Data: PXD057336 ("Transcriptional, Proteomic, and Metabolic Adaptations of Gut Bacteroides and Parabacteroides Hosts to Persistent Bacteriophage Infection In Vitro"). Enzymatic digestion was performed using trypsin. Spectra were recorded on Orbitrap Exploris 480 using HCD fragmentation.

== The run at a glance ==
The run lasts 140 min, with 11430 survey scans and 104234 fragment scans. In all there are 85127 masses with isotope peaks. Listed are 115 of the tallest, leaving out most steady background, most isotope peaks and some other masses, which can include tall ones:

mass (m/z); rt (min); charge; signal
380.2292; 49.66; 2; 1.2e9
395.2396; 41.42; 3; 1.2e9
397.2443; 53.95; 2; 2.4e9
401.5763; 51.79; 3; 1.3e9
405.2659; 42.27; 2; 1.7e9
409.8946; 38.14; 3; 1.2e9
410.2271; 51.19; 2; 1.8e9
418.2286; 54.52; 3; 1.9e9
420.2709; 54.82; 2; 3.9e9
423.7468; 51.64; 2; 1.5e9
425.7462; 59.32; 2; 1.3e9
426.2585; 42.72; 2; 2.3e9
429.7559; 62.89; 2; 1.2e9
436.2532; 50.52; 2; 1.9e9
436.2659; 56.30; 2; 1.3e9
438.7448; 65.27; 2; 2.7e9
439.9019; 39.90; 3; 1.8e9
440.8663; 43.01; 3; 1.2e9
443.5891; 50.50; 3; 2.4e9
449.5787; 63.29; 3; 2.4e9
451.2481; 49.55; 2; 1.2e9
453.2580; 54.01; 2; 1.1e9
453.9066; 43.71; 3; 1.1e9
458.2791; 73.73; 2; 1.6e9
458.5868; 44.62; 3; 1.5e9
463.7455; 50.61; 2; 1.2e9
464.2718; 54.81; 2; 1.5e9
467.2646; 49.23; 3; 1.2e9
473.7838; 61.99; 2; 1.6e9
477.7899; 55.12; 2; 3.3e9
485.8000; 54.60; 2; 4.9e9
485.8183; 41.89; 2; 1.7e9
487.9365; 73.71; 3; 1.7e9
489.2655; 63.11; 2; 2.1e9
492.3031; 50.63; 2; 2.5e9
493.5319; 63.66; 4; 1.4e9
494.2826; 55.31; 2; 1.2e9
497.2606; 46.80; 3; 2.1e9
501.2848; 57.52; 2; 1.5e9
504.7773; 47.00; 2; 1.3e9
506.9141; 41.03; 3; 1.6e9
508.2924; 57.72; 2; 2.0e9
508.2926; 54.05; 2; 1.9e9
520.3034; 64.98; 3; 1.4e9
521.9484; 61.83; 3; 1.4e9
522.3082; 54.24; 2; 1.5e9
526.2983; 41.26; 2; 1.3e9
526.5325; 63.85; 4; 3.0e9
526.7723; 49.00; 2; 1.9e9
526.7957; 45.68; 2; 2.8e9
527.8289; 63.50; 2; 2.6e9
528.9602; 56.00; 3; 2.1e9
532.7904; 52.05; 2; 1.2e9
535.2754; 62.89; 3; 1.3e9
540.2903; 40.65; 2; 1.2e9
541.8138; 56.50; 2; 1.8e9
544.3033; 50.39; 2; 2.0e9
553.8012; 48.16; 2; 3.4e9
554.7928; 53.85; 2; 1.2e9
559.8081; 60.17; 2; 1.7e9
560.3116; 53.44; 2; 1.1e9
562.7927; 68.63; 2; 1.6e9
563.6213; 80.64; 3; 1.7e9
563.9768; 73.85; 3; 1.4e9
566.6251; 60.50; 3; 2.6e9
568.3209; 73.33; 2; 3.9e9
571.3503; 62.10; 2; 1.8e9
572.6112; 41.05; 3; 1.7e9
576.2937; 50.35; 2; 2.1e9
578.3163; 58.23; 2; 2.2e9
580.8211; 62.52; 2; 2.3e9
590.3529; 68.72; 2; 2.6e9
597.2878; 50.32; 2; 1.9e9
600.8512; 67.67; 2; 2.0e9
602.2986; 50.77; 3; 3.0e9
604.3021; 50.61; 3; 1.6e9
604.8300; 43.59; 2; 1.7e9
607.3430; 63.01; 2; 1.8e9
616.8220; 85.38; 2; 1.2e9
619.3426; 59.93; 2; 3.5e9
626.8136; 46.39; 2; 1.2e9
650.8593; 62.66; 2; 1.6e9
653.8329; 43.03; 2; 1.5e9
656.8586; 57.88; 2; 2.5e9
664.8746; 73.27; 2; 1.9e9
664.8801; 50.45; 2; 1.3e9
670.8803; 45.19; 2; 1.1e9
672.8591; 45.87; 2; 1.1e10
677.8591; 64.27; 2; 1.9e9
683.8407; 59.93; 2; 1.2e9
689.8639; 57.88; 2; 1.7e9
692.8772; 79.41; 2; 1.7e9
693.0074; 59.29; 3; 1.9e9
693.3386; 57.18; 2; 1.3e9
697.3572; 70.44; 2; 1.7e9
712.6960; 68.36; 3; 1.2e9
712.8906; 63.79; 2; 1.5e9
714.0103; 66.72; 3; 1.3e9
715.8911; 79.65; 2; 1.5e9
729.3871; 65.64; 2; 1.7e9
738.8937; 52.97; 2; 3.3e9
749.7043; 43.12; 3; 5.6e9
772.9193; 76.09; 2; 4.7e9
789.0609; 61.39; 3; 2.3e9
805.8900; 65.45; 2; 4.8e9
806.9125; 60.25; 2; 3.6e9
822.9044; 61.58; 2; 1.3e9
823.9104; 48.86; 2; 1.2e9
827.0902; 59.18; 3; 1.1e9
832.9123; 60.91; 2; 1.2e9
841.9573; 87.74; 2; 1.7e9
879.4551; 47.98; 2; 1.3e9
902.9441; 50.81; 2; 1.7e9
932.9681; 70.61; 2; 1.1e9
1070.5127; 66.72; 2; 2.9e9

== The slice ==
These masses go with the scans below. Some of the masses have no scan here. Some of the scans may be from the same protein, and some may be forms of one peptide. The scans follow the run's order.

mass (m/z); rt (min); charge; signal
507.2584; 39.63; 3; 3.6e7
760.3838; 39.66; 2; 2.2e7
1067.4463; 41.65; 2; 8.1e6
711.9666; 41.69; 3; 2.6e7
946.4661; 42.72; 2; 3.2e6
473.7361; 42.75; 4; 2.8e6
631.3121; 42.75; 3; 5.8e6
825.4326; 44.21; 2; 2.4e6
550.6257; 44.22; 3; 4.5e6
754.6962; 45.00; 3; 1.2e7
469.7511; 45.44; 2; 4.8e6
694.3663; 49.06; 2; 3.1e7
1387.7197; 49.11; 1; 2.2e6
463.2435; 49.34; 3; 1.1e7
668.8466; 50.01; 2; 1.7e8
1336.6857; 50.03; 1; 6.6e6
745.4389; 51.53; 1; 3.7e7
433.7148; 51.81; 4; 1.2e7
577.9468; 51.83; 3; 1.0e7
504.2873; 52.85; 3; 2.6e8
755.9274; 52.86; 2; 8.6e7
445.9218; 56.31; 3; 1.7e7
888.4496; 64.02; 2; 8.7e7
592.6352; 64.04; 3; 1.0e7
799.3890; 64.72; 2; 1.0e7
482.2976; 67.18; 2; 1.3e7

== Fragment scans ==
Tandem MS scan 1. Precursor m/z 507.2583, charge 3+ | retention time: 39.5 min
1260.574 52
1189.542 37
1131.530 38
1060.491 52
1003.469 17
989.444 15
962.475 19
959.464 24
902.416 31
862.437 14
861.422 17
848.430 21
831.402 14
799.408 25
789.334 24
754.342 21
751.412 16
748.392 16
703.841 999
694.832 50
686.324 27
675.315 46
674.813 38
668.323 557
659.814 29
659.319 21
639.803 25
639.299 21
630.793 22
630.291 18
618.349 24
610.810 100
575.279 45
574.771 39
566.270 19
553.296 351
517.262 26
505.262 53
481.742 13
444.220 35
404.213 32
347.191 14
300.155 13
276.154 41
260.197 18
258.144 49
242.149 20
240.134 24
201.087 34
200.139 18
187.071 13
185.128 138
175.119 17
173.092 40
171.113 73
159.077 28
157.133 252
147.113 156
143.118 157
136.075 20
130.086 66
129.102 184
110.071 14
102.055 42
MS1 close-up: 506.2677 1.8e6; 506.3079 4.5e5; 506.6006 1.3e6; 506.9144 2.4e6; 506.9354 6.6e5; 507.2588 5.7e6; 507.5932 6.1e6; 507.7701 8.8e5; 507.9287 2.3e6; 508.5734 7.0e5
Sequences that fit:
  IADDTRTEITGAEK - 0.99
Source protein: DNA topoisomerase 1 (topA, A0AB37MI84, Bacteroides intestinalis)
Fragment assignments: 102.055 -> imm. E | 129.102 -> y1-H2O | 130.086 -> y1-NH3 | 147.113 -> y1 | 157.133 -> a2 | 159.077 -> int TG | 173.092 -> int AE-CO | 185.128 -> b2 | 187.071 -> int AD | 201.087 -> int AE | 258.144 -> y2-H2O | 276.154 -> y2 | 300.155 -> b3 | 347.191 -> y3 | 404.213 -> y4 | 505.262 -> y5 | 553.296 -> y10^2+ | 610.810 -> y11^2+ | 618.349 -> y6 | 659.319 -> y12-H2O^2+ | 659.814 -> y12-NH3^2+ | 668.323 -> y12^2+ | 694.832 -> y13-H2O^2+ | 703.841 -> y13^2+ | 831.402 -> y8-NH3 | 848.430 -> y8 | 902.416 -> b8

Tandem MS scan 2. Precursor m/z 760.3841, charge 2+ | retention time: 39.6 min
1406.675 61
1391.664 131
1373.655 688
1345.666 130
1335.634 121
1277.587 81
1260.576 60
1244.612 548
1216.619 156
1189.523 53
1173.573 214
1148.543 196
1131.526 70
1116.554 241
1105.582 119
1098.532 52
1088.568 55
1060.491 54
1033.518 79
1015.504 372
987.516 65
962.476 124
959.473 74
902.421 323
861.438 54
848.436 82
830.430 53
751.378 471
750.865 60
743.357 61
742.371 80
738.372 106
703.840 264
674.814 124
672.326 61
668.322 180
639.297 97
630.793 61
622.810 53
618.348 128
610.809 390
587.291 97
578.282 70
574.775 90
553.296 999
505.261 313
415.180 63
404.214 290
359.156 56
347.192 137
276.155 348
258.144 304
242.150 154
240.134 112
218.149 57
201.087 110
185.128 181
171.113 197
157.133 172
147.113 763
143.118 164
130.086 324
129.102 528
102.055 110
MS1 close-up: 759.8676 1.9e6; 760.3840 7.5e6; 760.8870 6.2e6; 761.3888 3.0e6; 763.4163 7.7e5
The same neutral mass as scan 1, in a different charge state and at about the same time. Recurring here: that scan's y4, y5, y6, y8, y10^2+, y11^2+, y12^2+ and y13^2+.
Sequences that fit:
  IADDTRTEITGAEK - 0.99
Source protein: DNA topoisomerase 1 (topA, A0AB37MI84, Bacteroides intestinalis)
Fragment assignments: 102.055 -> imm. E | 129.102 -> y1-H2O | 130.086 -> y1-NH3 | 147.113 -> y1 | 157.133 -> a2 | 185.128 -> b2 | 201.087 -> int AE | 258.144 -> y2-H2O | 276.155 -> y2 | 347.192 -> y3 | 359.156 -> int TGAE | 404.214 -> y4 | 415.180 -> b4 | 505.261 -> y5 | 553.296 -> y10^2+ | 578.282 -> b11-H2O^2+ | 587.291 -> b11^2+ | 610.809 -> y11^2+ | 618.348 -> y6 | 622.810 -> b12^2+ | 668.322 -> y12^2+ | 672.326 -> b6 | 703.840 -> y13^2+ | 751.378 -> precursor-H2O^2+ | 830.430 -> y8-H2O | 848.436 -> y8 | 902.421 -> b8 | 987.516 -> y9-NH3 | 1015.504 -> b9 | 1098.532 -> b10-H2O | 1105.582 -> y10 | 1116.554 -> b10 | 1173.573 -> b11 | 1216.619 -> a12 | 1244.612 -> b12 | 1335.634 -> y12 | 1345.666 -> a13 | 1373.655 -> b13 | 1406.675 -> y13

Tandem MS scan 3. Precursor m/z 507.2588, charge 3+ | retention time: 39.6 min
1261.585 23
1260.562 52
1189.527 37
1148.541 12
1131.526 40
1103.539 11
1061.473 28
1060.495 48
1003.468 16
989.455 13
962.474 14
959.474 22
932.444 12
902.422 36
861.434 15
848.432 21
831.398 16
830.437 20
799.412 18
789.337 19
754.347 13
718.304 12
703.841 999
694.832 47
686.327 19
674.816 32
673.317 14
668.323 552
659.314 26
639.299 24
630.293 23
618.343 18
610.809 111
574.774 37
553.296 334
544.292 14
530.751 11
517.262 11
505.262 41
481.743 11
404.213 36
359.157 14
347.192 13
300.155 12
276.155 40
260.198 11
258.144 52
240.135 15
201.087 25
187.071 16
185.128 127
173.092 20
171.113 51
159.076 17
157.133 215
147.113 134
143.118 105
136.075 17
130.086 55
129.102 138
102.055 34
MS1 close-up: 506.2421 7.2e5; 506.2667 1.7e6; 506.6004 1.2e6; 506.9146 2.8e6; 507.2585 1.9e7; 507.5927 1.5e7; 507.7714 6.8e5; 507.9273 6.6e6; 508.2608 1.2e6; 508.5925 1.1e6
Same neutral mass as scan 2, at another charge and at about the same time. Shared peaks include that scan's y4, y5, y6, y8, y10^2+, y11^2+, y12^2+ and y13^2+.
Sequences that fit:
  IADDTRTEITGAEK - 0.99
Source protein: DNA topoisomerase 1 (topA, A0AB37MI84, Bacteroides intestinalis)
Fragment assignments: 102.055 -> imm. E | 129.102 -> y1-H2O | 130.086 -> y1-NH3 | 147.113 -> y1 | 157.133 -> a2 | 159.076 -> int TG | 173.092 -> int AE-CO | 185.128 -> b2 | 187.071 -> int AD | 201.087 -> int AE | 258.144 -> y2-H2O | 276.155 -> y2 | 300.155 -> b3 | 347.192 -> y3 | 359.157 -> int TGAE | 404.213 -> y4 | 505.262 -> y5 | 544.292 -> y10-H2O^2+ | 553.296 -> y10^2+ | 610.809 -> y11^2+ | 618.343 -> y6 | 659.314 -> y12-H2O^2+ | 668.323 -> y12^2+ | 694.832 -> y13-H2O^2+ | 703.841 -> y13^2+ | 848.432 -> y8 | 902.422 -> b8

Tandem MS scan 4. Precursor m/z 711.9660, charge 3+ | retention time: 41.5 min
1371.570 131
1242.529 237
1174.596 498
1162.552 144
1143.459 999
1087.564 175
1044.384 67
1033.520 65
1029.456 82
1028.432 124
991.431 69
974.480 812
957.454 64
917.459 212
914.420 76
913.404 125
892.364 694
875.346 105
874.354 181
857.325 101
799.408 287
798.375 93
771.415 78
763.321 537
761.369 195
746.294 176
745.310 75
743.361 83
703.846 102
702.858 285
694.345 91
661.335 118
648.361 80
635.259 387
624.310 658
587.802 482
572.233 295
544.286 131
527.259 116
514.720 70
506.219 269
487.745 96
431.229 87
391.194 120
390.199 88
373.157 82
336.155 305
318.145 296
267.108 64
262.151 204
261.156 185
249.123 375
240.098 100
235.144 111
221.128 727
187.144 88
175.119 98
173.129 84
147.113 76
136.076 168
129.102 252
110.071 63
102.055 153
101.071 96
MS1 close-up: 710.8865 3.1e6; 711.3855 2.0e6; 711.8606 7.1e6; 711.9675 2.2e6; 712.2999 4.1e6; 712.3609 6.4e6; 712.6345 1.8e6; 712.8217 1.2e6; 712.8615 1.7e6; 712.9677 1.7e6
Sequences that fit:
  VYRESYDDDVEQEDESR - 0.99
Source protein: DNA topoisomerase 1 (topA, A0AB37MI84, Bacteroides intestinalis)
Fragment assignments: 101.071 -> imm. Q | 102.055 -> imm. E | 136.076 -> imm. Y | 175.119 -> y1 | 235.144 -> a2 | 262.151 -> y2 | 373.157 -> y6-H2O^2+ | 391.194 -> y3 | 506.219 -> y4 | 514.720 -> b8^2+ | 572.233 -> b9^2+ | 635.259 -> y5 | 745.310 -> y6-H2O | 746.294 -> y6-NH3 | 763.321 -> y6 | 798.375 -> b6 | 874.354 -> y7-H2O | 892.364 -> y7 | 913.404 -> b7 | 991.431 -> y8 | 1028.432 -> b8 | 1143.459 -> b9 | 1242.529 -> b10 | 1371.570 -> b11
Likely also present: TFSIGGVHPHENK (2+, m/z 711.86): 147.113 -> y1 | 249.123 -> b2 | 261.156 -> y2 | 336.155 -> b3 | 390.199 -> y3 | 527.259 -> y4 | 624.310 -> y5 | 761.369 -> y6 | 799.408 -> b8 | 917.459 -> y8 | 974.480 -> y9 | 1033.520 -> b10 | 1087.564 -> y10 | 1174.596 -> y11

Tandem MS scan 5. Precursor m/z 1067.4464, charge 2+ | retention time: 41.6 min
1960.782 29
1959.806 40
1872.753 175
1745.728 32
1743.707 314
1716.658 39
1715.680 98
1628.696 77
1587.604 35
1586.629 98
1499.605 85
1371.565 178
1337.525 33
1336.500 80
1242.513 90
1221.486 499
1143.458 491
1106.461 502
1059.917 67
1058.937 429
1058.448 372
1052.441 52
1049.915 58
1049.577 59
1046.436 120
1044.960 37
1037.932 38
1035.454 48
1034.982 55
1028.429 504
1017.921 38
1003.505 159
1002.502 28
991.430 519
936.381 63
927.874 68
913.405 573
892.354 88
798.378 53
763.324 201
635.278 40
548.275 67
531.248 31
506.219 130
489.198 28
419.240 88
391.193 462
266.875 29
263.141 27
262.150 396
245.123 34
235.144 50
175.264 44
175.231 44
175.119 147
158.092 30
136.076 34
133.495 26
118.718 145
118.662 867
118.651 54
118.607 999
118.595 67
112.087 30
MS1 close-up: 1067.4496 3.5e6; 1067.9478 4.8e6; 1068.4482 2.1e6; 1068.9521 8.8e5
The same neutral mass as scan 4, at another charge and at about the same time. Shared peaks include scan 4's b11, y1, y2, y3, y4, y6, y7 and y8.
Sequences that fit:
  VYRESYDDDVEQEDESR - 0.99
Source protein: DNA topoisomerase 1 (topA, A0AB37MI84, Bacteroides intestinalis)
Fragment assignments: 112.087 -> imm. R-NH3 | 136.076 -> imm. Y | 158.092 -> y1-NH3 | 175.119 -> y1 | 235.144 -> a2 | 245.123 -> y2-NH3 | 262.150 -> y2 | 263.141 -> b2 | 391.193 -> y3 | 419.240 -> b3 | 489.198 -> y4-NH3 | 506.219 -> y4 | 531.248 -> b4-NH3 | 548.275 -> b4 | 763.324 -> y6 | 798.378 -> b6 | 892.354 -> y7 | 913.405 -> b7 | 927.874 -> b15-H2O^2+ | 936.381 -> y15^2+ | 991.430 -> y8 | 1017.921 -> y16^2+ | 1028.429 -> b8 | 1058.448 -> precursor-H2O^2+ | 1058.937 -> precursor-NH3^2+ | 1106.461 -> y9 | 1143.458 -> b9 | 1221.486 -> y10 | 1242.513 -> b10 | 1336.500 -> y11 | 1371.565 -> b11 | 1499.605 -> b12 | 1586.629 -> y13 | 1628.696 -> b13 | 1715.680 -> y14 | 1743.707 -> b14 | 1872.753 -> b15 | 1959.806 -> b16

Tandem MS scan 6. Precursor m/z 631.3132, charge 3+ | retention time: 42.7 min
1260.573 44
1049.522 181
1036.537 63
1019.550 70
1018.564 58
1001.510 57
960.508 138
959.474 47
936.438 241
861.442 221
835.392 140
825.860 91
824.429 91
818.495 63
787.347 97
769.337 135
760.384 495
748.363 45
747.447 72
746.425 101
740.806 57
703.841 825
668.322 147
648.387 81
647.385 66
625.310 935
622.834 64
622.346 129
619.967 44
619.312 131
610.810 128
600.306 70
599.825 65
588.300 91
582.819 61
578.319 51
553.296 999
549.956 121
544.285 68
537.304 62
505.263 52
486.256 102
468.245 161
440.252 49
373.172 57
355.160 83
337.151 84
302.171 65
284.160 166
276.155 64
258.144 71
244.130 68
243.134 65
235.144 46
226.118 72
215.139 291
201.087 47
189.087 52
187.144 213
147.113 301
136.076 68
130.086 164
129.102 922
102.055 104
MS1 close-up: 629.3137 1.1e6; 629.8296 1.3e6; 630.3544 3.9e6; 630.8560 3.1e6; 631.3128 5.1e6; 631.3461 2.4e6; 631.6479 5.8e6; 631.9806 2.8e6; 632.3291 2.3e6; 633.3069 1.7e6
Compared with scan 3, the neutral mass is about 372.16 Da heavier. Shared peaks include scan 3's y1, y2, y5, y10^2+, y11^2+, y12^2+ and y13^2+.
Sequences that fit:
  EDKIADDTRTEITGAEK - 0.99
Source protein: DNA topoisomerase 1 (topA, A0AB37MI84, Bacteroides intestinalis)
Fragment assignments: 102.055 -> a1 | 129.102 -> y1-H2O | 130.086 -> y1-NH3 | 147.113 -> y1 | 187.144 -> int IT-CO | 201.087 -> int AE | 215.139 -> int IT | 243.134 -> int EI | 244.130 -> y5-H2O^2+ | 258.144 -> y2-H2O | 276.155 -> y2 | 355.160 -> b3-H2O | 373.172 -> b3 | 468.245 -> b4-H2O | 486.256 -> b4 | 505.263 -> y5 | 544.285 -> y10-H2O^2+ | 549.956 -> y15^3+ | 553.296 -> y10^2+ | 588.300 -> y16^3+ | 610.810 -> y11^2+ | 625.310 -> precursor-H2O^3+ | 668.322 -> y12^2+ | 703.841 -> y13^2+ | 760.384 -> y14^2+ | 769.337 -> b7-H2O | 787.347 -> b7 | 824.429 -> y15^2+

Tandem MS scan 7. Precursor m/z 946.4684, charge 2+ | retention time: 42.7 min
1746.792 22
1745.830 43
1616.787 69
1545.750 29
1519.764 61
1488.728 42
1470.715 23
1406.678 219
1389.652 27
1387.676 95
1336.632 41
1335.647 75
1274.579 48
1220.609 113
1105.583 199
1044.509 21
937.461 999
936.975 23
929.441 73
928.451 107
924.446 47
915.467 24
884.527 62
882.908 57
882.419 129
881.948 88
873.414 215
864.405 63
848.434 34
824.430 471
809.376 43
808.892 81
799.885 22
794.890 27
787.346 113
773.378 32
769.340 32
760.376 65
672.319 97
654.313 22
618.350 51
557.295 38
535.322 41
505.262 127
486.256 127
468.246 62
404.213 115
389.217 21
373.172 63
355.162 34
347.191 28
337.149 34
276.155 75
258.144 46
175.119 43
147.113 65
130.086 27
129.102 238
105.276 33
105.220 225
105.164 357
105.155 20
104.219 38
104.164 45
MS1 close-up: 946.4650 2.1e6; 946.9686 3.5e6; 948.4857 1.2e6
Same neutral mass as scan 6, at another charge and at about the same time. Shared peaks include that scan's b3, b4, b7, y1, y2, y5, y14^2+ and y15^2+.
Sequences that fit:
  EDKIADDTRTEITGAEK - 0.99
Source protein: DNA topoisomerase 1 (topA, A0AB37MI84, Bacteroides intestinalis)
Fragment assignments: 129.102 -> y1-H2O | 130.086 -> y1-NH3 | 147.113 -> y1 | 258.144 -> y2-H2O | 276.155 -> y2 | 347.191 -> y3 | 355.162 -> b3-H2O | 373.172 -> b3 | 404.213 -> y4 | 468.246 -> b4-H2O | 486.256 -> b4 | 505.262 -> y5 | 557.295 -> b5 | 618.350 -> y6 | 654.313 -> b6-H2O | 672.319 -> b6 | 760.376 -> y14^2+ | 769.340 -> b7-H2O | 773.378 -> b14^2+ | 787.346 -> b7 | 799.885 -> b15-H2O^2+ | 808.892 -> b15^2+ | 824.430 -> y15^2+ | 848.434 -> y8 | 864.405 -> b16-H2O^2+ | 873.414 -> b16^2+ | 881.948 -> y16^2+ | 937.461 -> precursor-H2O^2+ | 1044.509 -> b9 | 1105.583 -> y10 | 1220.609 -> y11 | 1274.579 -> b11 | 1335.647 -> y12 | 1387.676 -> b12 | 1389.652 -> y13-NH3 | 1406.678 -> y13 | 1470.715 -> b13-H2O | 1488.728 -> b13 | 1519.764 -> y14 | 1545.750 -> b14 | 1616.787 -> b15 | 1745.830 -> b16

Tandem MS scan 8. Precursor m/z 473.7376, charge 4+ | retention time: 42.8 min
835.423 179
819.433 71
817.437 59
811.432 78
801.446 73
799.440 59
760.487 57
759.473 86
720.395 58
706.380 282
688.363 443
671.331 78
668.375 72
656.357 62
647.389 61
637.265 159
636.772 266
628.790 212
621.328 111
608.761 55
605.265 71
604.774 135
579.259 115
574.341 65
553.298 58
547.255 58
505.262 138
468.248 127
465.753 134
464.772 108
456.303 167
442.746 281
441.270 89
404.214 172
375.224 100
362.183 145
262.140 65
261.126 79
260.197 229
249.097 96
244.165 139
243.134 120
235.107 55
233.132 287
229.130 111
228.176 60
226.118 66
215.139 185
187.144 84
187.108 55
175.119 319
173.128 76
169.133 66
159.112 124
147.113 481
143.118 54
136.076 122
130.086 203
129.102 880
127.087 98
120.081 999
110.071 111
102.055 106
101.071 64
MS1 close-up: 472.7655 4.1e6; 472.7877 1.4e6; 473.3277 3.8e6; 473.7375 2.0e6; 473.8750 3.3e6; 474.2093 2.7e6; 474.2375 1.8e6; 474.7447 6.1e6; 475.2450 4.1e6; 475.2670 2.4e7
The same neutral mass as scan 7, at another charge and at about the same time. Shared peaks include scan 7's y1, y4 and y5.
Sequences that fit:
  EDKIADDTRTEITGAEK - 0.90
Source protein: DNA topoisomerase 1 (topA, A0AB37MI84, Bacteroides intestinalis)
Fragment assignments: 102.055 -> a1 | 129.102 -> y1-H2O | 130.086 -> y1-NH3 | 147.113 -> y1 | 404.214 -> y4 | 468.248 -> b4-H2O | 505.262 -> y5 | 553.298 -> y10^2+ | 628.790 -> b11-H2O^2+

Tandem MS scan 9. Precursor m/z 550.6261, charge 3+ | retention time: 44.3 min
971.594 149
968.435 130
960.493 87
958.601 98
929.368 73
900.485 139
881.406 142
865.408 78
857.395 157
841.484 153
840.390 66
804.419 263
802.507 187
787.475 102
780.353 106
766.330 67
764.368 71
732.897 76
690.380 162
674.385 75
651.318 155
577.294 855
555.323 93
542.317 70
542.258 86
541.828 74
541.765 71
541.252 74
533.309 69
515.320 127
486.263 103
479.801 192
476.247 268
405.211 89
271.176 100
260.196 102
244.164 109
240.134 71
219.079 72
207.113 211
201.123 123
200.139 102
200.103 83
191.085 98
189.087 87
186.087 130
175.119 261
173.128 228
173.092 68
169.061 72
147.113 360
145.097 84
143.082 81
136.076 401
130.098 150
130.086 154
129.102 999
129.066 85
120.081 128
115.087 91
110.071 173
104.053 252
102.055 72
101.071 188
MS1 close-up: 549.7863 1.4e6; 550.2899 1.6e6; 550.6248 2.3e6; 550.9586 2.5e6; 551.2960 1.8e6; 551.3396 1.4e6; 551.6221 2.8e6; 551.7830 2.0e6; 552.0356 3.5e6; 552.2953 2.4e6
Sequences that fit:
  GQKLQYQNITATER - 0.99
Source protein: DNA topoisomerase 1 (topA, A0AB37MI84, Bacteroides intestinalis)
Fragment assignments: 101.071 -> imm. Q | 102.055 -> imm. E | 136.076 -> imm. Y | 169.061 -> b2-NH3 | 175.119 -> y1 | 186.087 -> b2 | 405.211 -> y3 | 476.247 -> y4 | 533.309 -> int KLQY | 555.323 -> b5 | 577.294 -> y5 | 690.380 -> y6 | 732.897 -> y12^2+ | 804.419 -> y7 | 960.493 -> b8

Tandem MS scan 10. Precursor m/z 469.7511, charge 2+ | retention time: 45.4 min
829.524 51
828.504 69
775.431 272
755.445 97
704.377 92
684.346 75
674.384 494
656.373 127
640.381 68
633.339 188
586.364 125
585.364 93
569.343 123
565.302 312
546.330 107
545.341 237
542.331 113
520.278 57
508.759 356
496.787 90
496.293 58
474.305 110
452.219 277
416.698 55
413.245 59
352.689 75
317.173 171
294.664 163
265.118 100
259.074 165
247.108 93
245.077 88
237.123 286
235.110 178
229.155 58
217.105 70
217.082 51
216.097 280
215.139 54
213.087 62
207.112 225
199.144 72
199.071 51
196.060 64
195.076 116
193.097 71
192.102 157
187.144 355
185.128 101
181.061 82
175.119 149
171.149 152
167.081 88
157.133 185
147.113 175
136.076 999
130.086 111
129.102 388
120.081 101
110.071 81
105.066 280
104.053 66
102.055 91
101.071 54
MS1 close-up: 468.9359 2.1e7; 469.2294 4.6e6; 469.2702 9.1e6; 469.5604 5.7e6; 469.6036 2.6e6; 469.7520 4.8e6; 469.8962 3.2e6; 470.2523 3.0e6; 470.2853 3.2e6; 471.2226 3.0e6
Sequences that fit:
  YTEASLVR - 0.98
Source protein: DNA topoisomerase 1 (topA, A0AB37MI84, Bacteroides intestinalis)
Fragment assignments: 102.055 -> imm. E | 136.076 -> imm. Y | 175.119 -> y1 | 237.123 -> a2 | 247.108 -> b2-H2O | 265.118 -> b2 | 474.305 -> y4 | 545.341 -> y5 | 656.373 -> y6-H2O | 674.384 -> y6 | 775.431 -> y7

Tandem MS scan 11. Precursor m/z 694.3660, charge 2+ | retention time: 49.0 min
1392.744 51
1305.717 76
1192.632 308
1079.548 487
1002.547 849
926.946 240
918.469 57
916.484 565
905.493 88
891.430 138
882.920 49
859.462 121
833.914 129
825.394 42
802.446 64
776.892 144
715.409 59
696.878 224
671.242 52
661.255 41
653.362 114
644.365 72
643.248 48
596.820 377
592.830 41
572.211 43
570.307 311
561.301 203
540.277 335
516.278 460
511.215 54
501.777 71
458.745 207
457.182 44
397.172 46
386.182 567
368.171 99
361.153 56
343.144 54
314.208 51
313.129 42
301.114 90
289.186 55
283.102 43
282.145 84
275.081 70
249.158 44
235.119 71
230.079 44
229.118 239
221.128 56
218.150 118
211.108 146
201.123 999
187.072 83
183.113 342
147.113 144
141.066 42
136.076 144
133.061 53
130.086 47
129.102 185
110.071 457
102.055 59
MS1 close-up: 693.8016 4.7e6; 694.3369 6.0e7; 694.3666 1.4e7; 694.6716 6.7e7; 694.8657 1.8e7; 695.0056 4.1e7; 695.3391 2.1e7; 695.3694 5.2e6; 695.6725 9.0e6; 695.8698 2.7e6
Sequences that fit:
  TFHPSVESTLAAK - 0.99
Source protein: DNA topoisomerase 1 (topA, A0AB37MI84, Bacteroides intestinalis)
Fragment assignments: 102.055 -> imm. E | 110.071 -> imm. H | 129.102 -> y1-H2O | 130.086 -> y1-NH3 | 147.113 -> y1 | 201.123 -> y2-NH3 | 218.150 -> y2 | 221.128 -> a2 | 289.186 -> y3 | 368.171 -> b3-H2O | 386.182 -> b3 | 501.777 -> y10^2+ | 561.301 -> y11-H2O^2+ | 570.307 -> y11^2+ | 905.493 -> y9 | 1002.547 -> y10
Likely also present: EVADNC[Carbamidomethyl]SILYGGSAKPSNAK (3+, m/z 694.34): 229.118 -> b2 | 516.278 -> y5 | 715.409 -> y7 | 802.446 -> y8 | 859.462 -> y9 | 916.484 -> y10 | 1079.548 -> y11 | 1192.632 -> y12 | 1305.717 -> y13 | 1392.744 -> y14

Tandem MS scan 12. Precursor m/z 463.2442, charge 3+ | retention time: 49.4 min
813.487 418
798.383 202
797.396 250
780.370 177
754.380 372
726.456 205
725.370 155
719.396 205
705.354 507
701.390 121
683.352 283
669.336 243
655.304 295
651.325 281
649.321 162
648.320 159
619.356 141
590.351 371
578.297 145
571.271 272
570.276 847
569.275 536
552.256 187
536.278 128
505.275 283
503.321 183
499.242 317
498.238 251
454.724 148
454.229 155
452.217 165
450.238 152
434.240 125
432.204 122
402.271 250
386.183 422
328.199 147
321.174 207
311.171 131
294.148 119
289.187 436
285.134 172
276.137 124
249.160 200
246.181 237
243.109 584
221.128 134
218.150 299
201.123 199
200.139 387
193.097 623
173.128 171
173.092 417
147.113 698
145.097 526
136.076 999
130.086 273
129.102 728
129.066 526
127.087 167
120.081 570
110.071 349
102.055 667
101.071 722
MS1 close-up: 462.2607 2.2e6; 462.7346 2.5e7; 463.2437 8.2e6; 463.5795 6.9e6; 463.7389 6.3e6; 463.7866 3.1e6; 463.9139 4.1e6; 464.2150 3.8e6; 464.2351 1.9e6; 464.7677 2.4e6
Same neutral mass as scan 11, in a different charge state and at about the same time. Recurring here: scan 11's b3, y1, y2 and y3.
Sequences that fit:
  TFHPSVESTLAAK - 0.99
Source protein: DNA topoisomerase 1 (topA, A0AB37MI84, Bacteroides intestinalis)
Fragment assignments: 102.055 -> imm. E | 110.071 -> imm. H | 120.081 -> imm. F | 129.102 -> y1-H2O | 130.086 -> y1-NH3 | 145.097 -> y3^2+ | 147.113 -> y1 | 200.139 -> y2-H2O | 201.123 -> y2-NH3 | 218.150 -> y2 | 221.128 -> a2 | 289.187 -> y3 | 386.183 -> b3 | 402.271 -> y4 | 503.321 -> y5 | 552.256 -> b5-H2O | 590.351 -> y6 | 651.325 -> b6-H2O | 669.336 -> b6 | 701.390 -> y7-H2O | 719.396 -> y7 | 780.370 -> b7-H2O | 798.383 -> b7

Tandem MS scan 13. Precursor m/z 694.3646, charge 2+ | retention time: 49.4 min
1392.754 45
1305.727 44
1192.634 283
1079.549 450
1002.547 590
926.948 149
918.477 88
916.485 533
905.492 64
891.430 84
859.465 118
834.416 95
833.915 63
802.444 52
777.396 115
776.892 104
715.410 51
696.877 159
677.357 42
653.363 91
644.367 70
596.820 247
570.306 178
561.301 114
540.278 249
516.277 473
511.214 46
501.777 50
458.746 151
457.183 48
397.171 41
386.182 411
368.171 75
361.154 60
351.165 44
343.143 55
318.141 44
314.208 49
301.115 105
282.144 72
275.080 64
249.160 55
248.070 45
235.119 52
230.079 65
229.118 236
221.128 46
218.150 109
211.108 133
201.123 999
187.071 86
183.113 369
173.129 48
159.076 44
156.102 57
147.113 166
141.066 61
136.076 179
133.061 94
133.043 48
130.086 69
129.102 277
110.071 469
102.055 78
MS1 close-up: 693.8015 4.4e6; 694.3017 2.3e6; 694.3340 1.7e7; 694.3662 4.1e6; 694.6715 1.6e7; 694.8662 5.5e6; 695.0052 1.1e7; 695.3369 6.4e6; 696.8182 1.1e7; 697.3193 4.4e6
The same precursor as scan 11 and at about the same time. The peaks in common include scan 11's b3, y1, y2, y9, y10, y10^2+ and y11^2+.
Sequences that fit:
  TFHPSVESTLAAK - 0.90
Source protein: DNA topoisomerase 1 (topA, A0AB37MI84, Bacteroides intestinalis)
Fragment assignments: 102.055 -> imm. E | 110.071 -> imm. H | 129.102 -> y1-H2O | 130.086 -> y1-NH3 | 147.113 -> y1 | 201.123 -> y2-NH3 | 218.150 -> y2 | 221.128 -> a2 | 368.171 -> b3-H2O | 386.182 -> b3 | 501.777 -> y10^2+ | 561.301 -> y11-H2O^2+ | 570.306 -> y11^2+ | 905.492 -> y9 | 1002.547 -> y10
Likely also present: EVADNC[Carbamidomethyl]SILYGGSAKPSNAK (3+, m/z 694.34): 229.118 -> b2 | 516.277 -> y5 | 715.410 -> y7 | 802.444 -> y8 | 859.465 -> y9 | 916.485 -> y10 | 1079.549 -> y11 | 1192.634 -> y12 | 1392.754 -> y14

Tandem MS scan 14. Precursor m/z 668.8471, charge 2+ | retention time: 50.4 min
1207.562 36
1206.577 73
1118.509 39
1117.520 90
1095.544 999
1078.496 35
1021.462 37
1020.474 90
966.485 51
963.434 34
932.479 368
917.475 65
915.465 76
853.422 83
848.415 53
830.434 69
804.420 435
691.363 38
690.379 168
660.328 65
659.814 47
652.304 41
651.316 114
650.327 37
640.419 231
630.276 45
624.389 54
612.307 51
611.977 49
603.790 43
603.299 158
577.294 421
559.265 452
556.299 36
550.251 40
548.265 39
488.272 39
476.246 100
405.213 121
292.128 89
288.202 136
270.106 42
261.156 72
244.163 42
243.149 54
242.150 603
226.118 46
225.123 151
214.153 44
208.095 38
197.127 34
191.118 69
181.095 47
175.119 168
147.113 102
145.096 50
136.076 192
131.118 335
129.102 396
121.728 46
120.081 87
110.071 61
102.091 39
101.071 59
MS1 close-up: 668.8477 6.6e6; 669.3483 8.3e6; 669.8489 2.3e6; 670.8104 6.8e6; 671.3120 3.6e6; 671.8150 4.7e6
Relative to scan 9, the neutral mass is about 313.18 Da lighter. Recurring here: scan 9's y1, y4, y5, y6 and y7. Shifted by that mass: scan 9's b5 to 242.150 (b2 here).
Sequences that fit:
  LQYQNITATER - 0.99
Source protein: DNA topoisomerase 1 (topA, A0AB37MI84, Bacteroides intestinalis)
Fragment assignments: 101.071 -> imm. Q | 136.076 -> imm. Y | 175.119 -> y1 | 214.153 -> a2 | 225.123 -> b2-NH3 | 242.150 -> b2 | 292.128 -> int QY | 405.213 -> b3 | 476.246 -> y4 | 577.294 -> y5 | 603.299 -> y10-H2O^2+ | 603.790 -> y10-NH3^2+ | 612.307 -> y10^2+ | 660.328 -> precursor-NH3^2+ | 690.379 -> y6 | 804.420 -> y7 | 915.465 -> b8-NH3 | 932.479 -> b8 | 1095.544 -> y9 | 1206.577 -> y10-NH3

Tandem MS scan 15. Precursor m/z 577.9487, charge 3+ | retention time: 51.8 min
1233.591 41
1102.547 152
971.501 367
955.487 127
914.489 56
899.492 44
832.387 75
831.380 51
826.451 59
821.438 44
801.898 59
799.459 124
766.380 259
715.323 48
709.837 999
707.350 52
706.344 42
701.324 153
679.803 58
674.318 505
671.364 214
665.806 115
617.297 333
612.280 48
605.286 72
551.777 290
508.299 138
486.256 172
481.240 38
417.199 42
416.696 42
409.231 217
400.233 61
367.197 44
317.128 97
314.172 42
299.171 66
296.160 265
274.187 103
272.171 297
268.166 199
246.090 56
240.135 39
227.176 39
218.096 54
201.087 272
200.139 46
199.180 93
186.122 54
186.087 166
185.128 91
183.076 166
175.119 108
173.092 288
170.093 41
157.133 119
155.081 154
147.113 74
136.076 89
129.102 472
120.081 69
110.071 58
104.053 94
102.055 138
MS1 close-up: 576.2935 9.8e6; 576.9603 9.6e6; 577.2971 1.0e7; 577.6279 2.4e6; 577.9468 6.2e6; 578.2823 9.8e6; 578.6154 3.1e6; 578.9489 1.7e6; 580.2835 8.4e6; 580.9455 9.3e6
Sequences that fit:
  EAIANMMGDKYVHPR - 0.99
Source protein: DNA topoisomerase 1 (topA, A0AB37MI84, Bacteroides intestinalis)
Fragment assignments: 102.055 -> a1 | 104.053 -> imm. M | 110.071 -> imm. H | 136.076 -> imm. Y | 157.133 -> int AI-CO | 173.092 -> a2 | 175.119 -> y1 | 183.076 -> b2-H2O | 185.128 -> int AI | 186.087 -> int AN | 201.087 -> b2 | 218.096 -> int NM-CO | 246.090 -> int NM | 272.171 -> y2 | 296.160 -> b3-H2O | 299.171 -> int IAN | 314.172 -> b3 | 317.128 -> int ANM | 367.197 -> b4-H2O | 400.233 -> y6^2+ | 409.231 -> y3 | 481.240 -> b5-H2O | 486.256 -> y8^2+ | 508.299 -> y4 | 551.777 -> y9^2+ | 612.280 -> b6-H2O | 617.297 -> y10^2+ | 665.806 -> y11-NH3^2+ | 671.364 -> y5 | 674.318 -> y11^2+ | 701.324 -> y12-NH3^2+ | 709.837 -> y12^2+ | 766.380 -> y13^2+ | 799.459 -> y6 | 801.898 -> y14^2+ | 914.489 -> y7 | 971.501 -> y8 | 1102.547 -> y9 | 1233.591 -> y10

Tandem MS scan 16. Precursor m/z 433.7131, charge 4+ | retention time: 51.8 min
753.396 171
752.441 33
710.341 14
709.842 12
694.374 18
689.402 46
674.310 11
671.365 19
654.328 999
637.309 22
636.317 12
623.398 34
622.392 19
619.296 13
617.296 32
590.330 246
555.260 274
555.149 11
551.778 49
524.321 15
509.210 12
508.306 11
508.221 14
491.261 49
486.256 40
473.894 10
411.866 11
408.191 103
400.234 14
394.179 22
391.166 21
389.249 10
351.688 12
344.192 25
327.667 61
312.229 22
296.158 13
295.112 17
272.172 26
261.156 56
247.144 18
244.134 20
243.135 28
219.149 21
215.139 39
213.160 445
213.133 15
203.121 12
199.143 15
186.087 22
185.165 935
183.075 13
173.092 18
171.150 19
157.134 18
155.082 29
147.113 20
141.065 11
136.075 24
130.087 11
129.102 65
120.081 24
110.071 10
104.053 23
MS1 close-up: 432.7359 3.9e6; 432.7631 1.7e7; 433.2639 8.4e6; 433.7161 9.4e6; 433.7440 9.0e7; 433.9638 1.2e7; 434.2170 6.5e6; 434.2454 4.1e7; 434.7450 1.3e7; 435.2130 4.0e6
The same neutral mass as scan 15, in a different charge state and at about the same time. The peaks in common include that scan's y4, y5, y6^2+, y8^2+, y9^2+, y10^2+, y11^2+ and y12^2+.
Sequences that fit:
  EAIANMMGDKYVHPR - 0.99
Source protein: DNA topoisomerase 1 (topA, A0AB37MI84, Bacteroides intestinalis)
Fragment assignments: 104.053 -> imm. M | 110.071 -> imm. H | 136.075 -> imm. Y | 173.092 -> a2 | 183.075 -> b2-H2O | 272.172 -> y2 | 296.158 -> b3-H2O | 327.667 -> y5-NH3^2+ | 400.234 -> y6^2+ | 411.866 -> y10^3+ | 486.256 -> y8^2+ | 508.306 -> y4 | 551.778 -> y9^2+ | 617.296 -> y10^2+ | 654.328 -> y5-NH3 | 671.365 -> y5 | 674.310 -> y11^2+ | 709.842 -> y12^2+ | 710.341 -> y12^2+ M+1
Likely also present: LVVFM[Oxidation]NK (2+, m/z 433.74): 147.113 -> y1 | 213.160 -> b2 | 261.156 -> y2 | 312.229 -> b3 | 408.191 -> y3 | 555.260 -> y4 | 753.396 -> y6

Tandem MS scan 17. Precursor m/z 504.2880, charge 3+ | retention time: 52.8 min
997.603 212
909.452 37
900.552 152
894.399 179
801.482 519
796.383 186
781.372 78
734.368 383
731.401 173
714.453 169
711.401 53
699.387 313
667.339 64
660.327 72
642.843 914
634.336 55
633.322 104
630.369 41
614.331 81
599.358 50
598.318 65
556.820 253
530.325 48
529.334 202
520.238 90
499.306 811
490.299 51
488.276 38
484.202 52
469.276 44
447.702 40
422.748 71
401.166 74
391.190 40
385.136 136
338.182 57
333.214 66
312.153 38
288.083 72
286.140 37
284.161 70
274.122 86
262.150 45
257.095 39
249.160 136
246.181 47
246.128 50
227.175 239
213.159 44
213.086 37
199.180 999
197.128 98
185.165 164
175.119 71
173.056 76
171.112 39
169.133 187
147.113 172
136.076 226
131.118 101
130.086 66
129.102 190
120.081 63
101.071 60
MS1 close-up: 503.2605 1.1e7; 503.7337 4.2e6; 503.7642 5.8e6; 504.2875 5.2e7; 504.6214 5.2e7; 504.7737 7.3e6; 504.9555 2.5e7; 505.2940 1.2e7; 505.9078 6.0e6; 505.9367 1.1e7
Sequences that fit:
  ILGDDPVSGKPVSVK - 0.50
  LLGDDPVSGKPVSVK - 0.50
Source protein: DNA topoisomerase 1 (topA, A0AB37MI84, Bacteroides intestinalis)
Fragment assignments under the best match: 129.102 -> y1-H2O | 130.086 -> y1-NH3 | 147.113 -> y1 | 169.133 -> int PV-CO | 171.112 -> int LG | 173.056 -> int GD | 197.128 -> int PV | 199.180 -> a2 | 213.086 -> int DP | 227.175 -> b2 | 246.181 -> y2 | 284.161 -> int PVS | 286.140 -> int LGD | 288.083 -> int GDD | 312.153 -> int DPV | 333.214 -> y3 | 385.136 -> int GDDP | 401.166 -> int LGDD | 469.276 -> int PVSGK | 490.299 -> y10-H2O^2+ | 499.306 -> y10^2+ | 529.334 -> y5 | 556.820 -> y11^2+ | 614.331 -> y12^2+ | 634.336 -> y13-NH3^2+ | 642.843 -> y13^2+ | 699.387 -> y14^2+ | 714.453 -> y7 | 801.482 -> y8 | 900.552 -> y9 | 997.603 -> y10

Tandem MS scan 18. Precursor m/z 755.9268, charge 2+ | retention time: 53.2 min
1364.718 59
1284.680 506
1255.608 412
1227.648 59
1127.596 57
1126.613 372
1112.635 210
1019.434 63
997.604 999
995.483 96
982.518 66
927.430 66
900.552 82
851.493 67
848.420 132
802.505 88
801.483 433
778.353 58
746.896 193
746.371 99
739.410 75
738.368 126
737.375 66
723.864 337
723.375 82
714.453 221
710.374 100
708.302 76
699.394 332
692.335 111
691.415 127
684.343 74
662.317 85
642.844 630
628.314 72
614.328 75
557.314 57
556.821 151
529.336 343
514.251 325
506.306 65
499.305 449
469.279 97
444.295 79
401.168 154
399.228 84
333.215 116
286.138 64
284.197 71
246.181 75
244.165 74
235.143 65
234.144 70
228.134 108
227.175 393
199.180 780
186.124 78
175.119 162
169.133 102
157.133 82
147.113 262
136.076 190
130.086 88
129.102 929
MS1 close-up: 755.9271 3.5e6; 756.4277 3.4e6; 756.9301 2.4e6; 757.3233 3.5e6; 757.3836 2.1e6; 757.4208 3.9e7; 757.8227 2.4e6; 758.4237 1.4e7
Sequences that fit:
  ILGDDPVSGKPVSVK - 0.50
  LLGDDPVSGKPVSVK - 0.50
Source protein: DNA topoisomerase 1 (topA, A0AB37MI84, Bacteroides intestinalis)
Fragment assignments under the best match: 129.102 -> y1-H2O | 130.086 -> y1-NH3 | 147.113 -> y1 | 186.124 -> int GK | 199.180 -> a2 | 227.175 -> b2 | 246.181 -> y2 | 284.197 -> b3 | 286.138 -> int LGD | 333.215 -> y3 | 399.228 -> b4 | 401.168 -> int LGDD | 469.279 -> int PVSGK | 499.305 -> y10^2+ | 514.251 -> b5 | 529.336 -> y5 | 556.821 -> y11^2+ | 614.328 -> y12^2+ | 642.844 -> y13^2+ | 699.394 -> y14^2+ | 710.374 -> b7 | 714.453 -> y7 | 801.483 -> y8 | 900.552 -> y9 | 982.518 -> b10 | 997.604 -> y10 | 1112.635 -> y11 | 1227.648 -> y12 | 1284.680 -> y13

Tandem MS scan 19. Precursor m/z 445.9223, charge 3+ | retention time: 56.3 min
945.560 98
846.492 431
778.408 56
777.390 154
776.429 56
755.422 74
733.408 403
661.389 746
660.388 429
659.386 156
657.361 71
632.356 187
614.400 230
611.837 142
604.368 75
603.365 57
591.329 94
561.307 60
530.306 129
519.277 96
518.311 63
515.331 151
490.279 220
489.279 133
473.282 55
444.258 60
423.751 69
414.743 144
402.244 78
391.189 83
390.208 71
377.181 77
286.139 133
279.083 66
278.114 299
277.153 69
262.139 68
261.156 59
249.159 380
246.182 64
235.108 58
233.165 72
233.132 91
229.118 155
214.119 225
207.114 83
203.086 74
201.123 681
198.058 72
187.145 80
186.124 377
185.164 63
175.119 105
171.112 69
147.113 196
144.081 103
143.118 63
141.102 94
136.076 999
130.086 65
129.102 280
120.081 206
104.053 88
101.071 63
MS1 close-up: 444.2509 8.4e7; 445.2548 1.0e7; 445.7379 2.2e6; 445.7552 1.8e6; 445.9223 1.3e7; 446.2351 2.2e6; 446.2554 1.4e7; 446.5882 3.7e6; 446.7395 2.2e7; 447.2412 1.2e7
Sequences that fit:
  LYNVITLKEDK - 0.99
Source protein: DNA topoisomerase 1 (topA, A0AB37MI84, Bacteroides intestinalis)
Fragment assignments: 129.102 -> y1-H2O | 130.086 -> y1-NH3 | 136.076 -> imm. Y | 147.113 -> y1 | 249.159 -> a2 | 262.139 -> y2 | 277.153 -> b2 | 377.181 -> int YNV | 414.743 -> y7-H2O^2+ | 423.751 -> y7^2+ | 473.282 -> y8^2+ | 519.277 -> y4 | 530.306 -> y9^2+ | 611.837 -> y10^2+ | 632.356 -> y5 | 733.408 -> y6 | 846.492 -> y7

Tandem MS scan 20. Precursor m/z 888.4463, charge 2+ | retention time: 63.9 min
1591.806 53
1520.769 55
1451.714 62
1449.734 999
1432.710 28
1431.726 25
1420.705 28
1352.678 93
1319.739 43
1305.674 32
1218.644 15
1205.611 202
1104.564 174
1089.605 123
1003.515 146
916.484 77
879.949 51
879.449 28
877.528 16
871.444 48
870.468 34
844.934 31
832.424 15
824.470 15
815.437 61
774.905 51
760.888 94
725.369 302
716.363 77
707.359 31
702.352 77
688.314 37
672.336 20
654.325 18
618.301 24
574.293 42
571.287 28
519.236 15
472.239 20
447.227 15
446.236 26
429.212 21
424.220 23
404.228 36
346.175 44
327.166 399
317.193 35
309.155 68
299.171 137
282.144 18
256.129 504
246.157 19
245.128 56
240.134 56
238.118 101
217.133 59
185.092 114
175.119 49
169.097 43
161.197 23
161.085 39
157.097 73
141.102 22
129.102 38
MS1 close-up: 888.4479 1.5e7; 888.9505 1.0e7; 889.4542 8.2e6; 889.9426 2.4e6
Sequences that fit:
  SPAAPFTTSTLQQEAAR - 0.99
Source protein: DNA topoisomerase 1 (topA, A0AB37MI84, Bacteroides intestinalis)
Fragment assignments: 141.102 -> int PA-CO | 157.097 -> a2 | 169.097 -> int PA | 175.119 -> y1 | 185.092 -> b2 | 217.133 -> int PF-CO | 238.118 -> b3-H2O | 240.134 -> int PAA | 245.128 -> int PF | 246.157 -> y2 | 256.129 -> b3 | 299.171 -> a4 | 309.155 -> b4-H2O | 317.193 -> y3 | 327.166 -> b4 | 346.175 -> int PFT | 424.220 -> b5 | 429.212 -> y4-NH3 | 446.236 -> y4 | 447.227 -> int PFTT | 571.287 -> b6 | 574.293 -> y5 | 654.325 -> b7-H2O | 672.336 -> b7 | 702.352 -> y6 | 716.363 -> y13-H2O^2+ | 725.369 -> y13^2+ | 760.888 -> y14^2+ | 815.437 -> y7 | 844.934 -> y16^2+ | 879.449 -> precursor-H2O^2+ | 879.949 -> precursor-H2O^2+ M+1 | 916.484 -> y8 | 1003.515 -> y9 | 1104.564 -> y10 | 1205.611 -> y11 | 1352.678 -> y12 | 1431.726 -> y13-H2O | 1432.710 -> y13-NH3 | 1449.734 -> y13 | 1520.769 -> y14 | 1591.806 -> y15

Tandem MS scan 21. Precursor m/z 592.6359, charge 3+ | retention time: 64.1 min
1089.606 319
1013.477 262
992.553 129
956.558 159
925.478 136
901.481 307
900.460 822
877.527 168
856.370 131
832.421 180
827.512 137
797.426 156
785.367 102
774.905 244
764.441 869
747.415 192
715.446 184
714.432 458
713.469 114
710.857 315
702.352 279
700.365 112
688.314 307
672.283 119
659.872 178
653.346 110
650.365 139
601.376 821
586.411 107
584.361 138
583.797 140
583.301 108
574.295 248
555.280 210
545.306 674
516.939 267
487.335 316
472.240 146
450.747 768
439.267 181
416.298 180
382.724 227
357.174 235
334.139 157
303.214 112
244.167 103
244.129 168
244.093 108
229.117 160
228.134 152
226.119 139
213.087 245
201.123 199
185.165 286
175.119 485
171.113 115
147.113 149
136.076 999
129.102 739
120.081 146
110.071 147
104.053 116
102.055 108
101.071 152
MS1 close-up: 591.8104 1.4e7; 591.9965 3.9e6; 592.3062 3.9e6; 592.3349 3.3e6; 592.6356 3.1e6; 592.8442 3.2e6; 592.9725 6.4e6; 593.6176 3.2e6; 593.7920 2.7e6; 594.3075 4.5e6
Same neutral mass as scan 20, in a different charge state and at about the same time. The peaks in common include that scan's y1, y5 and y6.
Sequences that fit:
  SPAAPFTTSTLQQEAAR - 0.60
Source protein: DNA topoisomerase 1 (topA, A0AB37MI84, Bacteroides intestinalis), if the peptide is right
Fragment assignments: 101.071 -> imm. Q | 102.055 -> imm. E | 120.081 -> imm. F | 175.119 -> y1 | 228.134 -> a3 | 574.295 -> y5 | 702.352 -> y6 | 797.426 -> y7-H2O

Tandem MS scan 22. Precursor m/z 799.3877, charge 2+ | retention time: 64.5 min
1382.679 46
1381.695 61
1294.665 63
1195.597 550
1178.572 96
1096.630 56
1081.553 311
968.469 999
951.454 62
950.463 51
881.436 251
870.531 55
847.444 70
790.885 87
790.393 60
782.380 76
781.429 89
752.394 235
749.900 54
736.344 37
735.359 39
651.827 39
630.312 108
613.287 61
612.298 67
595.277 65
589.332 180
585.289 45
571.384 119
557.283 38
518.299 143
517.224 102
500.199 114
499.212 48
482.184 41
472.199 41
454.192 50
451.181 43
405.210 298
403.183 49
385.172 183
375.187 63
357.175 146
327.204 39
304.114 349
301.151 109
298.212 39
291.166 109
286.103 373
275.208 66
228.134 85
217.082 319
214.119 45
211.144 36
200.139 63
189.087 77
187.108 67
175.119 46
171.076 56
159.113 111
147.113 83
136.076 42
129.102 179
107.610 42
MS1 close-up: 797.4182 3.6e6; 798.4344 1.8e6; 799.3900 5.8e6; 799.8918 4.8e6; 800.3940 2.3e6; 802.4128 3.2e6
Sequences that fit:
  TDSVNLSEYAINGSK - 0.99
Source protein: DNA topoisomerase 1 (topA, A0AB37MI84, Bacteroides intestinalis)
Fragment assignments: 129.102 -> y1-H2O | 136.076 -> imm. Y | 147.113 -> y1 | 159.113 -> int SV-CO | 187.108 -> int SV | 189.087 -> a2 | 200.139 -> int NL-CO | 214.119 -> int VN | 217.082 -> b2 | 228.134 -> int NL | 286.103 -> b3-H2O | 291.166 -> y3 | 301.151 -> int SVN | 304.114 -> b3 | 327.204 -> int VNL | 375.187 -> a4 | 385.172 -> b4-H2O | 403.183 -> b4 | 405.210 -> y4 | 451.181 -> int SEYA | 499.212 -> b5-H2O | 500.199 -> b5-NH3 | 517.224 -> b5 | 518.299 -> y5 | 589.332 -> y6 | 612.298 -> b6-H2O | 613.287 -> b6-NH3 | 630.312 -> b6 | 752.394 -> y7 | 881.436 -> y8 | 950.463 -> y9-H2O | 968.469 -> y9 | 1081.553 -> y10 | 1178.572 -> y11-NH3 | 1195.597 -> y11 | 1294.665 -> y12 | 1381.695 -> y13

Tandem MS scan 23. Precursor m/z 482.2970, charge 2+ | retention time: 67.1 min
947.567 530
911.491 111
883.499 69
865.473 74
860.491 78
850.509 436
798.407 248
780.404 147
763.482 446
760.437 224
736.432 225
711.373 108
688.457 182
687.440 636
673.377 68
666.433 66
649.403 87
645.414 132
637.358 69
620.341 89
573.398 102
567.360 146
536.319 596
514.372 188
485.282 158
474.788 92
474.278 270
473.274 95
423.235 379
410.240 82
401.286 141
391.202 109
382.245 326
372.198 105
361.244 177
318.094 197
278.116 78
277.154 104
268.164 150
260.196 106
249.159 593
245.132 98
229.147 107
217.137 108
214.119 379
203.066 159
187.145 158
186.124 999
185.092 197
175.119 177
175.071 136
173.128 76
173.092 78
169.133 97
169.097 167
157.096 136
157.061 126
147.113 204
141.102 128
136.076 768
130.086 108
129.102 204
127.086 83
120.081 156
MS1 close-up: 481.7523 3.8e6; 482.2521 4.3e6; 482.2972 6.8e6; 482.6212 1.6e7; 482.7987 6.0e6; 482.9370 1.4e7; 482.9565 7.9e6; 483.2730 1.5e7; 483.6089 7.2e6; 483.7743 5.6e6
Against scan 19, the neutral mass is about 372.17 Da lighter. Recurring here: scan 19's b2 and y1. Shifted by that mass: that scan's y5 to 260.196 (y2 here), y6 to 361.244 (y3 here).
Sequences that fit:
  LYNVITLK - 0.99
Source protein: DNA topoisomerase 1 (topA, A0AB37MI84, Bacteroides intestinalis)
Fragment assignments: 129.102 -> y1-H2O | 130.086 -> y1-NH3 | 136.076 -> imm. Y | 147.113 -> y1 | 249.159 -> a2 | 260.196 -> y2 | 277.154 -> b2 | 361.244 -> y3 | 391.202 -> b3 | 573.398 -> y5 | 687.440 -> y6 | 850.509 -> y7
Likely also present: TNRIPESIITFR (3+, m/z 482.94): 175.119 -> y1 | 372.198 -> b3 | 423.235 -> y3 | 485.282 -> b4 | 536.319 -> y4 | 649.403 -> y5 | 736.432 -> y6 | 798.407 -> b7 | 865.473 -> y7 | 911.491 -> b8

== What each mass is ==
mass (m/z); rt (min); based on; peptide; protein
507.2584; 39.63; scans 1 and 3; IADDTRTEITGAEK; topA
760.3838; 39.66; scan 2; IADDTRTEITGAEK; topA
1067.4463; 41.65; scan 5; VYRESYDDDVEQEDESR; topA
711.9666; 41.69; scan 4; VYRESYDDDVEQEDESR; topA
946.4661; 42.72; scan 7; EDKIADDTRTEITGAEK; topA
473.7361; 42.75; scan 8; EDKIADDTRTEITGAEK; topA
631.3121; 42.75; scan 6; EDKIADDTRTEITGAEK; topA
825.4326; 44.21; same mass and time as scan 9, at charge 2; GQKLQYQNITATER; topA
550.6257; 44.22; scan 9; GQKLQYQNITATER; topA
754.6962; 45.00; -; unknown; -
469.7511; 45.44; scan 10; YTEASLVR; topA
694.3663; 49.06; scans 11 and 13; TFHPSVESTLAAK; topA
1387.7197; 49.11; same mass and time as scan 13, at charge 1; TFHPSVESTLAAK; topA
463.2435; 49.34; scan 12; TFHPSVESTLAAK; topA
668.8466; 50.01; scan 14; LQYQNITATER; topA
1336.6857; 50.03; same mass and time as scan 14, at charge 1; LQYQNITATER; topA
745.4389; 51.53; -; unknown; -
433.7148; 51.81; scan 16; EAIANMMGDKYVHPR; topA
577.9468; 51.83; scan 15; EAIANMMGDKYVHPR; topA
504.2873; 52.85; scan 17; ILGDDPVSGKPVSVK (I or L uncertain); topA
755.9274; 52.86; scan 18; ILGDDPVSGKPVSVK (I or L uncertain); topA
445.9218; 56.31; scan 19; LYNVITLKEDK; topA
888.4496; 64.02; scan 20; SPAAPFTTSTLQQEAAR; topA
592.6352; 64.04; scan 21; SPAAPFTTSTLQQEAAR (uncertain); topA, if the peptide is right
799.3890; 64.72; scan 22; TDSVNLSEYAINGSK; topA
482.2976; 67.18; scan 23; LYNVITLK; topA

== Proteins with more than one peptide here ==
- Scans 1, 2, 3, 4, 5, 6, 7, 8, 9, 10, 11, 12, 13, 14, 15, 16, 17, 18, 19, 20, 22 and 23: 13 peptides of DNA topoisomerase 1 (topA, A0AB37MI84, Bacteroides intestinalis). These scans cover residues 248-264, 291-320, 404-420, 428-441, 449-456, 493-517, 573-585 and 594-608 of its 785 residues. Scan 21 may belong here too.